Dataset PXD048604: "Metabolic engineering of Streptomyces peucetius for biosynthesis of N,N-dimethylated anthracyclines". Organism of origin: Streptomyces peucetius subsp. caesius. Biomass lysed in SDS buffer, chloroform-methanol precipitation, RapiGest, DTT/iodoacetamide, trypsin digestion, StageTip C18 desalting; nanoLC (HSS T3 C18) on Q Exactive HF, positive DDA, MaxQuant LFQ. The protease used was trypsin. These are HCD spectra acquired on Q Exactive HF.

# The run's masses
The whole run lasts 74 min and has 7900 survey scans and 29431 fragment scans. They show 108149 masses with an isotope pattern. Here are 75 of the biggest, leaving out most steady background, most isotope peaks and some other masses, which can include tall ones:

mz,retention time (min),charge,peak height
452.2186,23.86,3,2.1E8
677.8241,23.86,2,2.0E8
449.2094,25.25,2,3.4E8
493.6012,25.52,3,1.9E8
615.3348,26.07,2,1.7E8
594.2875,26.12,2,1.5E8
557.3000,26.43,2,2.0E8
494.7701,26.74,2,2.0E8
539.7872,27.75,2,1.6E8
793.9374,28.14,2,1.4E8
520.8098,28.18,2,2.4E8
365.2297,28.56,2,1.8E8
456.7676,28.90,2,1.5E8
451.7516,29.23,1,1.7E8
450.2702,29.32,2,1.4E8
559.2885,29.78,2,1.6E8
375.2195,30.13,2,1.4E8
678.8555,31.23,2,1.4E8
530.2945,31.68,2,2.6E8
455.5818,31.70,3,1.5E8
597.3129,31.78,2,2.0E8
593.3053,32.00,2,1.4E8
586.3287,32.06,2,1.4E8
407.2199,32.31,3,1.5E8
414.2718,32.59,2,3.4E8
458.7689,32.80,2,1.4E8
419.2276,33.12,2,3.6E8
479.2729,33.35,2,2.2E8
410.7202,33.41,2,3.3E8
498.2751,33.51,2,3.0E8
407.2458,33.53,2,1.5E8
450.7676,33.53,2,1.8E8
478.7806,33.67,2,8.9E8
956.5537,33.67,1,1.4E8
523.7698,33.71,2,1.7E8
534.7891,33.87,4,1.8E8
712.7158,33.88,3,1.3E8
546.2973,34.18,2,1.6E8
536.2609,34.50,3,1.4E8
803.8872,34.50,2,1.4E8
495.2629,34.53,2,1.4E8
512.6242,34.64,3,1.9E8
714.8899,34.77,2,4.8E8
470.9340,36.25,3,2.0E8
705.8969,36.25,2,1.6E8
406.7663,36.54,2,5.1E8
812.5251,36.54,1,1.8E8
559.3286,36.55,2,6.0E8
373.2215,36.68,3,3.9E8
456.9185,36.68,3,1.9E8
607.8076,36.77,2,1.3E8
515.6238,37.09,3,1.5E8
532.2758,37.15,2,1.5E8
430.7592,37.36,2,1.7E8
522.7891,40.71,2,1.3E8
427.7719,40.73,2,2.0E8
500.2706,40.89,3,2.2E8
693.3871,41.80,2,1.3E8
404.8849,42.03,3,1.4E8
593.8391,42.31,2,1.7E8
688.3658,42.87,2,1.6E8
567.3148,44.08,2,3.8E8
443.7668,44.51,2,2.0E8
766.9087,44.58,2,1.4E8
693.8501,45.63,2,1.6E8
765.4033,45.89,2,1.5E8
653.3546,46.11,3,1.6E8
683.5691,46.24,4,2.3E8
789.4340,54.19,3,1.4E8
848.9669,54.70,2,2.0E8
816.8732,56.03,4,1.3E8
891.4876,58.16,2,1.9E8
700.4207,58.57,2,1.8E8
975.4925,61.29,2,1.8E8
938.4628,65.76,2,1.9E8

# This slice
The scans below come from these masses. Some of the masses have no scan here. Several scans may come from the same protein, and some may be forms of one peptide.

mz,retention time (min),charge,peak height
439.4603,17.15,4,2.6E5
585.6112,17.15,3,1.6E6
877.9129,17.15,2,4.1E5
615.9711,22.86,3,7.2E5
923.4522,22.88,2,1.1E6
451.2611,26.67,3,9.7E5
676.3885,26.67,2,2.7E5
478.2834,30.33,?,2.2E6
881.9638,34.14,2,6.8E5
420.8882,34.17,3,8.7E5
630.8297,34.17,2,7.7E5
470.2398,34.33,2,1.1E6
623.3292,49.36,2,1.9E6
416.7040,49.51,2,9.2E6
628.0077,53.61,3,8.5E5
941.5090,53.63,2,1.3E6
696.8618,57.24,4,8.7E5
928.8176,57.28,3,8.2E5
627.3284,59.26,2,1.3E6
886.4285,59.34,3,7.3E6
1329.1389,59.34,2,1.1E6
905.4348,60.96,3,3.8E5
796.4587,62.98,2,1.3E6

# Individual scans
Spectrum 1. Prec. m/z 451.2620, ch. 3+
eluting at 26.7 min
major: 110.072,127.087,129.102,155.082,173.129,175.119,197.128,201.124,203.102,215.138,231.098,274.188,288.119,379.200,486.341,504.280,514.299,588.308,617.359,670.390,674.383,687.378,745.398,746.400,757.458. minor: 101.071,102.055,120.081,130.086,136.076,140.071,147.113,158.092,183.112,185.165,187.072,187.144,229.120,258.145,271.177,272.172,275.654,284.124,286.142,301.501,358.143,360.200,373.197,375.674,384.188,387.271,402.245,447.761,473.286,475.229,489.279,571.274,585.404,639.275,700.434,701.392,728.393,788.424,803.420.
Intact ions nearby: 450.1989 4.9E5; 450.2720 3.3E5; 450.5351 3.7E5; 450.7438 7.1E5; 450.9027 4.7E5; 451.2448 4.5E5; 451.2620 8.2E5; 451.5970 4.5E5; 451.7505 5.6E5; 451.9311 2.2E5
What it could be:
* KEISHGDVVVIR (almost certain)
Assignments:
imm. E: 102.055
imm. H: 110.072
y1-NH3: 158.092
y1: 175.119
b2: 258.145
y2-NH3: 271.177
b7-NH3^2+: 375.674
b7^2+: 384.188
y3: 387.271
y8^2+: 447.761
y4: 486.341
y5: 585.404
y6: 700.434
y7: 757.458
Apparently also in the isolation window: GPEITEVR, charge 2, m/z 450.74; its peaks: b2 155.082, y2 274.188, b3 284.124, y4 504.280, y5 617.359, y6 746.400

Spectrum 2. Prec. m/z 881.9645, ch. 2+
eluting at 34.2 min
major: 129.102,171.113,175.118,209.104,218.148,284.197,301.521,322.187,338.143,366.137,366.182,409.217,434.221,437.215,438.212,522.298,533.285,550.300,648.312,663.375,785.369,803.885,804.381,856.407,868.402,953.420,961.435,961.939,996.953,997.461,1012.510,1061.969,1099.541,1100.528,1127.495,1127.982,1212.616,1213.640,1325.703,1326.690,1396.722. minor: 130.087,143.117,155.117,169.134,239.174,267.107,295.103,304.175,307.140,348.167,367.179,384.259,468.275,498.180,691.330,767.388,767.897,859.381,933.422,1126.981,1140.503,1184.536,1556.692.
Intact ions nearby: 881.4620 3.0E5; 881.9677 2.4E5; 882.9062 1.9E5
What it could be: no confident match

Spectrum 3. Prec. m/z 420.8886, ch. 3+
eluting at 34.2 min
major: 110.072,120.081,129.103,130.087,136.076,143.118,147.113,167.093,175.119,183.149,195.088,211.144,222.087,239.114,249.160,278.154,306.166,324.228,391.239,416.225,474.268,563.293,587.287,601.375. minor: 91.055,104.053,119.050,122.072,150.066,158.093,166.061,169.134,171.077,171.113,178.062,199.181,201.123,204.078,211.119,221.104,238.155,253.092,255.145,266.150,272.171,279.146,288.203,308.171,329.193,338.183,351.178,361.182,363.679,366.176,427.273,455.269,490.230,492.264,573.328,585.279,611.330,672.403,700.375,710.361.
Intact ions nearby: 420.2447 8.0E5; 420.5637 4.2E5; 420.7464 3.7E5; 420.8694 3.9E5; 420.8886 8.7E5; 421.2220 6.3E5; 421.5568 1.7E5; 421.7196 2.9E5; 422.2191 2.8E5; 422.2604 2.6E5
What it could be:
* VNHAYLFSGPR (almost certain)
Source protein: DNA polymerase III subunit gamma/tau (dnaX, A0ABY6I7Y9)
Assignments:
imm. H: 110.072
imm. F: 120.081
imm. Y: 136.076
y1-NH3: 158.093
y1: 175.119
y2-NH3: 255.145
y2: 272.171
y3: 329.193
b3: 351.178
y4: 416.225
y5: 563.293
b5: 585.279

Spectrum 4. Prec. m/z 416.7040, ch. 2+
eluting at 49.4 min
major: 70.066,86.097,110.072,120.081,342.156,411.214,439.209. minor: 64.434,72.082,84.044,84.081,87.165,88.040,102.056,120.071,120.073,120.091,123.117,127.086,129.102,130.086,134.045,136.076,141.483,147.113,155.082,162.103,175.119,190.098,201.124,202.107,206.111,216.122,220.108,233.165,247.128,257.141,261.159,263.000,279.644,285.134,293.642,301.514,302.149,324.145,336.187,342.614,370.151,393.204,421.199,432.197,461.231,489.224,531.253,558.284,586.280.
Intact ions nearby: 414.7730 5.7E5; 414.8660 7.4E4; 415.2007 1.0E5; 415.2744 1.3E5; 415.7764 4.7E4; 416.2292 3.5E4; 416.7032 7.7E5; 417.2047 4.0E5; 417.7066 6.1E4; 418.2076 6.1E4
What it could be:
* PGFHFLD (more likely than not)
Assignments:
imm. P: 70.066
imm. L/I: 86.097
imm. D: 88.040
imm. H: 110.072
imm. F: 120.081
a2: 127.086
y1: 134.045
b2: 155.082
b4^2+: 220.108
int(FL-CO): 233.165
y2: 247.128
int(FH-CO): 257.141
int(FL): 261.159
int(FH): 285.134
b5^2+: 293.642
b3: 302.149
int(GFH): 342.156
a4: 411.214
b4-H2O: 421.199
b4: 439.209
int(GFHF): 489.224
y4: 531.253
a5: 558.284
b5: 586.280

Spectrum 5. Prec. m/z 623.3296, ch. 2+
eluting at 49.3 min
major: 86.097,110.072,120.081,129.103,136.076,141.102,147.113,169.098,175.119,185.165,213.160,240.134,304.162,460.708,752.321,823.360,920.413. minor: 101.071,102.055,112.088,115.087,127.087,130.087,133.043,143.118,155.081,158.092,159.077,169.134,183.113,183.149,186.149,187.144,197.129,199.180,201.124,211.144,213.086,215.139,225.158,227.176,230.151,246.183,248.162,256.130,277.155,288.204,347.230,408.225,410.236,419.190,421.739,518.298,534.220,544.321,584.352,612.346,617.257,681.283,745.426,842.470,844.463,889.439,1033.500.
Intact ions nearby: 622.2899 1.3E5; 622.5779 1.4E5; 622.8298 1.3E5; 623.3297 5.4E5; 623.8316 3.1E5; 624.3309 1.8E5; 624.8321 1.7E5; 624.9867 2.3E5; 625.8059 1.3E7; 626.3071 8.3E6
What it could be:
* VLLPAAFDDER (almost certain)
Source protein: DNA polymerase III subunit gamma/tau (dnaX, A0ABY6I7Y9)
Assignments:
imm. L/I: 86.097
imm. E: 102.055
imm. R-NH3: 112.088
imm. F: 120.081
int(PA-CO): 141.102
y1-NH3: 158.092
int(PA): 169.098
y1: 175.119
int(LP-CO): 183.149
a2: 185.165
int(LL-CO): 199.180
int(LP): 211.144
b2: 213.160
int(LL): 227.176
int(PAA): 240.134
y2: 304.162
y3: 419.190
y8^2+: 460.708
y4: 534.220
int(PAAFDD): 617.257
y5: 681.283
y6: 752.321
y7: 823.360
y8: 920.413
y9: 1033.500

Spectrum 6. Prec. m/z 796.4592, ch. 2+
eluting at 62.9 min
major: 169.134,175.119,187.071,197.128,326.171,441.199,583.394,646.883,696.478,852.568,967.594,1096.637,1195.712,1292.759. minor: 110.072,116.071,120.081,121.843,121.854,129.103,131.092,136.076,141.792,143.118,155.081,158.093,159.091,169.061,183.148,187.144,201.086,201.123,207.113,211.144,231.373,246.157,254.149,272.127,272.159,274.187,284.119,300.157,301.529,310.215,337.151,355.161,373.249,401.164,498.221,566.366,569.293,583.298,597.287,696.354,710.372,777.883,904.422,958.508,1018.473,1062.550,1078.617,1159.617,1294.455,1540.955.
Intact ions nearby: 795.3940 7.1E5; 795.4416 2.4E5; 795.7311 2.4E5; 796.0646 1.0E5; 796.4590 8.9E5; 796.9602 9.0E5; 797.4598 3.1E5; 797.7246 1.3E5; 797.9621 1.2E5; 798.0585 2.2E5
What it could be:
* EGIPVEDGVLPLVVR (almost certain)
Source protein: DNA polymerase III subunit gamma/tau (dnaX, A0ABY6I7Y9)
Assignments:
y1-NH3: 158.093
b2-H2O: 169.061
int(PV-CO): 169.134
y1: 175.119
int(IP-CO): 183.148
b2: 187.071
int(PV): 197.128
int(IP): 211.144
int(DGV): 272.127
a3: 272.159
y2: 274.187
b3: 300.157
int(IPV): 310.215
int(PVE): 326.171
int(VEDG): 401.164
int(PVED): 441.199
int(PVEDG): 498.221
y5-NH3: 566.366
y5: 583.394
int(PVEDGV): 597.287
y12^2+: 646.883
y6: 696.478
y8: 852.568
y9: 967.594
y10-H2O: 1078.617
y10: 1096.637
y11: 1195.712
y12: 1292.759

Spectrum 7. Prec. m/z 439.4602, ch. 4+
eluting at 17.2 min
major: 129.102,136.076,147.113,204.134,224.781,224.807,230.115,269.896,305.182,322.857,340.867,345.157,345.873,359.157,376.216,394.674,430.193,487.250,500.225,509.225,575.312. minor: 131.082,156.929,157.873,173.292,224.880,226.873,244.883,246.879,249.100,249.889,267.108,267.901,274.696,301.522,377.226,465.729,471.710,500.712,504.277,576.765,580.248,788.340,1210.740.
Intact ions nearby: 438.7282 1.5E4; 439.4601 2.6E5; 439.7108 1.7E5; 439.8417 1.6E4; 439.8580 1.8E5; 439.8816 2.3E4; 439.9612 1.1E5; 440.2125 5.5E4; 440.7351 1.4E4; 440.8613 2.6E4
What it could be:
* HEQGAGHAATGYAQATGK (almost certain)
Assignments:
y1-H2O: 129.102
imm. Y: 136.076
y1: 147.113
y2: 204.134
int(ATG): 230.115
b2-H2O: 249.100
b2: 267.108
y3: 305.182
b7^2+: 359.157
y4: 376.216
b8^2+: 394.674
b9^2+: 430.193
b10-H2O^2+: 471.710
y5-NH3: 487.250
b11-H2O^2+: 500.225
b11-NH3^2+: 500.712
y5: 504.277
b11^2+: 509.225
y6: 575.312
b6: 580.248
b8: 788.340

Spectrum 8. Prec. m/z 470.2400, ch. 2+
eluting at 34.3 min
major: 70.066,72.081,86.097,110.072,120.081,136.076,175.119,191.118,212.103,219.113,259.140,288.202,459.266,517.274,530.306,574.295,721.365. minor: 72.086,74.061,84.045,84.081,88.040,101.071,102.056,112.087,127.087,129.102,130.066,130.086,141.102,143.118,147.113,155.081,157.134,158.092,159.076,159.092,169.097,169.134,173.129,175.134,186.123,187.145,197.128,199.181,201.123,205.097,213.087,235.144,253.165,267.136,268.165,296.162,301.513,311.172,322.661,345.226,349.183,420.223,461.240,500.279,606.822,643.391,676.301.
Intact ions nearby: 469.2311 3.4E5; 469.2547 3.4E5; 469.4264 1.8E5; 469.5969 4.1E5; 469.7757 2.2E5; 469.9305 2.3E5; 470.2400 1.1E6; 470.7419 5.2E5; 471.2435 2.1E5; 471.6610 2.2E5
What it could be:
* AFFGPASSR (almost certain)
Source protein: DNA polymerase III subunit gamma/tau (dnaX, A0ABY6I7Y9)
Assignments:
imm. P: 70.066
imm. R-NH3: 112.087
imm. F: 120.081
int(GP-CO): 127.087
int(PA-CO): 141.102
int(GP): 155.081
y1-NH3: 158.092
int(AS): 159.076
int(PA): 169.097
y1: 175.119
a2: 191.118
int(FG): 205.097
b2: 219.113
y5^2+: 259.140
y3: 349.183
y4: 420.223
y5: 517.274
y6: 574.295
y7: 721.365

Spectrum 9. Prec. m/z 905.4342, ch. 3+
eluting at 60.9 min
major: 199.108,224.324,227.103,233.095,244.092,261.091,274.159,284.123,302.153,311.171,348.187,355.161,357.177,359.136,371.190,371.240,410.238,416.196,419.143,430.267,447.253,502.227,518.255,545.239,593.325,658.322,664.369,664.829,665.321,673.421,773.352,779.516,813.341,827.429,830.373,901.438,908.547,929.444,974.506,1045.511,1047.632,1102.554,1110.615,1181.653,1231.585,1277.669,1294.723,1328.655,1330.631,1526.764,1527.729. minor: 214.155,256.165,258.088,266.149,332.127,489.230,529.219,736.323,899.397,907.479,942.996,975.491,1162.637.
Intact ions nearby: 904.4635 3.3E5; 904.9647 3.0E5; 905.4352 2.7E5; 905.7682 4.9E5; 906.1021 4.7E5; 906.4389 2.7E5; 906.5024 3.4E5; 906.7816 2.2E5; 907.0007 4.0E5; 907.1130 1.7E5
What it could be:
* [Carbamidomethyl]-MLNEIDGVVC[Carbamidomethyl]PTPEGAFYAYPSVK (more likely than not)
Assignments:
int(PT): 199.108
int(PE): 227.103
int(NE): 244.092
int(GVV): 256.165
a2: 274.159
int(PEG): 284.123
b2: 302.153
int(PEGA): 355.161
int(LNE): 357.177
int(C[Carbamidomethyl]PT): 359.136
int(DGVV): 371.190
b3: 416.196
y4: 430.267
int(PEGAF): 502.227
b4: 545.239
y5: 593.325
b5: 658.322
y6: 664.369
y12^2+: 664.829
b6: 773.352
b7-NH3: 813.341
y7: 827.429
b7: 830.373
b8: 929.444
y8: 974.506
y10: 1102.554
y11: 1231.585
y12: 1328.655
y14: 1526.764

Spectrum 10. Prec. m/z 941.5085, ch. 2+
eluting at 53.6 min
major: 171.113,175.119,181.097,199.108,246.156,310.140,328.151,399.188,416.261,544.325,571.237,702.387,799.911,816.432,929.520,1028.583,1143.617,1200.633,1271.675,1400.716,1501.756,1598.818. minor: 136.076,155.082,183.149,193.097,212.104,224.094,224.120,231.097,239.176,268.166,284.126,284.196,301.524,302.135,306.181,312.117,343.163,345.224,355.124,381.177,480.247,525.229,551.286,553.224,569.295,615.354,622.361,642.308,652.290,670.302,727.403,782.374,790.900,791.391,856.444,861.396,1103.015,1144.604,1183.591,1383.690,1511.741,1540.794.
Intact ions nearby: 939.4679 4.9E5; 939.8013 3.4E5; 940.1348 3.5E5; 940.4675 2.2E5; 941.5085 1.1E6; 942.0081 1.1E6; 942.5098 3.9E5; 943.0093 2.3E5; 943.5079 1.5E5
What it could be:
* LGIPTEAGDVINSAQAVAR (almost certain)
Assignments:
b2: 171.113
y1: 175.119
int(PT-H2O): 181.097
int(PT): 199.108
int(TE): 231.097
y2: 246.156
int(GIP): 268.166
int(TEA-H2O): 284.126
b3: 284.196
int(TEA): 302.135
int(PTE-H2O): 310.140
int(PTE): 328.151
int(AGDV): 343.163
y3: 345.224
int(PTEA): 399.188
y4: 416.261
y5: 544.325
int(PTEAGD): 571.237
y6: 615.354
y7: 702.387
y16-H2O^2+: 790.900
y16-NH3^2+: 791.391
y16^2+: 799.911
y8: 816.432
y17^2+: 856.444
y9: 929.520
y10: 1028.583
y11: 1143.617
y12-NH3: 1183.591
y12: 1200.633
y13: 1271.675
y14-NH3: 1383.690
y14: 1400.716
y15: 1501.756
y16: 1598.818

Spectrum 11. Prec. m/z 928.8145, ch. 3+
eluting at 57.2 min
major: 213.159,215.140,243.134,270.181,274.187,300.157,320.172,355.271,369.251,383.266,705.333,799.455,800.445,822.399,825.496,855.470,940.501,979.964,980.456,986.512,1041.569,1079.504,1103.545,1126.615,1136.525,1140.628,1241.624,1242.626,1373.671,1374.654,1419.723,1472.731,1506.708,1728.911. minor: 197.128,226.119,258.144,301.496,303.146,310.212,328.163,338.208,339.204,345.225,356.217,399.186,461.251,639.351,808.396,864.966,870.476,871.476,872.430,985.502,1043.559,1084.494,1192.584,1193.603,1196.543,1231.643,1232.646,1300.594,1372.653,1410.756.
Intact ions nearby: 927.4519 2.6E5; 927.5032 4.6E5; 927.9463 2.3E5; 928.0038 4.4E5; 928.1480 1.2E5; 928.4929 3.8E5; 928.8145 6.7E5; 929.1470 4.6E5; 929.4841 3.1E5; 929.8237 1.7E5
What it could be:
* YRPESFAEVIGQEHVTDPLQQALR via the M+1 peak (highly likely)
Source protein: DNA polymerase III subunit gamma/tau (dnaX, A0ABY6I7Y9)
Assignments:
int(VIG): 270.181
int(AEV): 300.157
b2-NH3: 303.146
b2: 320.172
int(QQA): 328.163
int(PLQ): 339.204
y6-NH3^2+: 356.217
y11^2+: 639.351
b14^2+: 822.399
y7: 825.496
b17^2+: 979.964
b8: 980.456
y9: 1041.569
b9: 1079.504
y10: 1140.628
b10: 1192.584
y22^2+: 1232.646
b13: 1506.708

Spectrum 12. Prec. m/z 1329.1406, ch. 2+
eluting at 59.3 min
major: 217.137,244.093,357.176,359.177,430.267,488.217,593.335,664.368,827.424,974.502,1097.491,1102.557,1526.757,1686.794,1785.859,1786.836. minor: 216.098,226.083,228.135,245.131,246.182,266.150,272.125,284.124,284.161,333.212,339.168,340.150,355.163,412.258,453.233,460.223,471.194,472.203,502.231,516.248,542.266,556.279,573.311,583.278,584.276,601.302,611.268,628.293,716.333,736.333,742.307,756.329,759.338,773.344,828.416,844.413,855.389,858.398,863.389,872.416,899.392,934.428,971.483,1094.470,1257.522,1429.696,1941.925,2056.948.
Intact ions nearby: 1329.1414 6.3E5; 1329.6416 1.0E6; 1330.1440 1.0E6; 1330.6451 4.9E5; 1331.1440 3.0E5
What it could be:
* MLNEIDGVVC[Carbamidomethyl]PTPEGAFYAYPSVK (almost certain)
Assignments:
int(NE-CO): 216.098
a2: 217.137
int(NE-H2O): 226.083
int(LN): 228.135
int(NE): 244.093
b2: 245.131
y2: 246.182
int(PSV-H2O): 266.150
int(DGV): 272.125
int(PEG): 284.124
int(PSV): 284.161
y3: 333.212
int(LNE-H2O): 339.168
int(PEGA): 355.163
int(LNE): 357.176
b3: 359.177
y4-H2O: 412.258
y4: 430.267
a4: 460.223
b4-NH3: 471.194
int(NEID): 472.203
b4: 488.217
int(PEGAF): 502.231
a5: 573.311
b5-NH3: 584.276
y5: 593.335
b5: 601.302
y6: 664.368
b6: 716.333
b7-NH3: 756.329
b7: 773.344
y7: 827.424
b8-NH3: 855.389
b8: 872.416
b9: 971.483
y8: 974.502
y10: 1102.557
y13: 1429.696
y14: 1526.757
y15: 1686.794
y16: 1785.859
y18: 1941.925
y19: 2056.948

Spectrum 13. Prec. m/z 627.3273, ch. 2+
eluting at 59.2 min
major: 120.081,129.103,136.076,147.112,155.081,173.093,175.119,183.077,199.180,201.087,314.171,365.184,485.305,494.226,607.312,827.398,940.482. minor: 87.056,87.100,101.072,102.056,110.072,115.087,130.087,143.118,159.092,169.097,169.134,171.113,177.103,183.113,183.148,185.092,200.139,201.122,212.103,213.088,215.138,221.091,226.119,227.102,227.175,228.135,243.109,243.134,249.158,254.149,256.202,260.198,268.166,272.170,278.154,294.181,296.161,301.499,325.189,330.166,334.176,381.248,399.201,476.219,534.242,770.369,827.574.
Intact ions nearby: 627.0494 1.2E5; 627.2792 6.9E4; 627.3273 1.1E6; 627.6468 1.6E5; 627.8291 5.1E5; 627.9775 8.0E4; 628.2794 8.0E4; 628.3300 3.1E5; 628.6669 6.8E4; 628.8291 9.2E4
What it could be:
* EALIGYLESMK (almost certain)
Assignments:
a1: 102.056
y1-H2O: 129.103
y1-NH3: 130.087
imm. Y: 136.076
int(IG-CO): 143.118
y1: 147.112
int(IG): 171.113
a2: 173.093
b2-H2O: 183.077
int(LI-CO): 199.180
b2: 201.087
int(LE-CO): 215.138
int(GY): 221.091
int(LI): 227.175
int(LE): 243.134
y2: 278.154
b3-H2O: 296.161
b3: 314.171
int(LES): 330.166
int(IGY): 334.176
y3: 365.184
y4-H2O: 476.219
y4: 494.226
y5: 607.312
y6: 770.369
y7: 827.398
y8: 940.482

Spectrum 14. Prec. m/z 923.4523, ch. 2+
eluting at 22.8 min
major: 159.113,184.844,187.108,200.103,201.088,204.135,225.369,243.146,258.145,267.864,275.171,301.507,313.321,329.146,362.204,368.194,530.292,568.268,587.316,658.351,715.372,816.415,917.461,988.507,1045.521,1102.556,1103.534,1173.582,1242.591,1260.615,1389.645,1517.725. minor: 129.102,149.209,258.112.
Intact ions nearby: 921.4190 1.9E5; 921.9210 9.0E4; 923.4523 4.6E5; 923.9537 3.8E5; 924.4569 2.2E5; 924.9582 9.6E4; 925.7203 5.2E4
What it could be:
* SVAAGAESAGGATTGAGPASAGK (almost certain)
Assignments:
y1-H2O: 129.102
a2: 159.113
b2: 187.108
int(AAG): 200.103
int(AE): 201.088
y2: 204.135
b3: 258.145
y3: 275.171
int(AGAE): 329.146
y4: 362.204
b5-H2O: 368.194
y6: 530.292
b7-H2O: 568.268
y7: 587.316
y8: 658.351
y9: 715.372
y10: 816.415
y11: 917.461
y12: 988.507
y13: 1045.521
y14: 1102.556
y15: 1173.582
y16-H2O: 1242.591
y16: 1260.615
y17: 1389.645
y19: 1517.725

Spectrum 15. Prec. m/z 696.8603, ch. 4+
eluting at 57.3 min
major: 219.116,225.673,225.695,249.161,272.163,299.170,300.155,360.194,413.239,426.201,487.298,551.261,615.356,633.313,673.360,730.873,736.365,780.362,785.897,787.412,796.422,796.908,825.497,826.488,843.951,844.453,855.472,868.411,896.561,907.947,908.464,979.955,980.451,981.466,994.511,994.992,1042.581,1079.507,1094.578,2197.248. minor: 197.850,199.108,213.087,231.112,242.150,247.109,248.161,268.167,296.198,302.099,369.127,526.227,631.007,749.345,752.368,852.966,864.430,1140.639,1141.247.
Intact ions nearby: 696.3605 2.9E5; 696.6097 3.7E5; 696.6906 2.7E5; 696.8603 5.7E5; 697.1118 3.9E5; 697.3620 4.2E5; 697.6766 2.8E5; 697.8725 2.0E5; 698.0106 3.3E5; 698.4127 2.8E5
What it could be:
* YRPESFAEVIGQEHVTDPLQQALR via the M+1 peak (highly likely)
Source protein: DNA polymerase III subunit gamma/tau (dnaX, A0ABY6I7Y9)
Assignments:
int(IGQ): 299.170
int(AEV): 300.155
int(AEVI): 413.239
b7^2+: 426.201
y4: 487.298
y5: 615.356
a6: 752.368
b6: 780.362
y14-H2O^2+: 787.412
y14^2+: 796.422
y7: 825.497
y15-H2O^2+: 843.951
y15-NH3^2+: 844.453
y15^2+: 852.966
b17^2+: 979.955
b8: 980.451
b9: 1079.507
y10: 1140.639

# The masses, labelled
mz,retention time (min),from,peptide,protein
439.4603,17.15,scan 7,HEQGAGHAATGYAQATGK,-
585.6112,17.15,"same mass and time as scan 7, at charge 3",HEQGAGHAATGYAQATGK,-
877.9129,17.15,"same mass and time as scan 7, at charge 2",HEQGAGHAATGYAQATGK,-
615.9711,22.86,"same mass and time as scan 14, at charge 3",SVAAGAESAGGATTGAGPASAGK,-
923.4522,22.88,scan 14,SVAAGAESAGGATTGAGPASAGK,-
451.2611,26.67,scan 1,KEISHGDVVVIR,-
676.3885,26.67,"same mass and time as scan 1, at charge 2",KEISHGDVVVIR,-
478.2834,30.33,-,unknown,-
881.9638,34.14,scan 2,unknown,-
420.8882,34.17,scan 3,VNHAYLFSGPR,dnaX
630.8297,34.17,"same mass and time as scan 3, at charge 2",VNHAYLFSGPR,dnaX
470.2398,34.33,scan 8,AFFGPASSR,dnaX
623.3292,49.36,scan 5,VLLPAAFDDER,dnaX
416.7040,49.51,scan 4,PGFHFLD (uncertain),-
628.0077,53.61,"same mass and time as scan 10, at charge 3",LGIPTEAGDVINSAQAVAR,-
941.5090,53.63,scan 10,LGIPTEAGDVINSAQAVAR,-
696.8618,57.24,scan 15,YRPESFAEVIGQEHVTDPLQQALR via the M+1 peak,dnaX
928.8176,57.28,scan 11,YRPESFAEVIGQEHVTDPLQQALR via the M+1 peak,dnaX
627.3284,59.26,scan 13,EALIGYLESMK,-
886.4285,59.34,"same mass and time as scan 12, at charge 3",MLNEIDGVVC[Carbamidomethyl]PTPEGAFYAYPSVK,-
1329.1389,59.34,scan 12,MLNEIDGVVC[Carbamidomethyl]PTPEGAFYAYPSVK,-
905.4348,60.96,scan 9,[Carbamidomethyl]-MLNEIDGVVC[Carbamidomethyl]PTPEGAFYAYPSVK (uncertain),-
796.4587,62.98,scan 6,EGIPVEDGVLPLVVR,dnaX

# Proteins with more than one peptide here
- Scans 3, 5, 6, 8, 11 and 15: 5 peptides of DNA polymerase III subunit gamma/tau (dnaX, A0ABY6I7Y9). These scans cover residues 10-33, 37-47, 113-121, 196-210 and 363-373 of its 773 residues.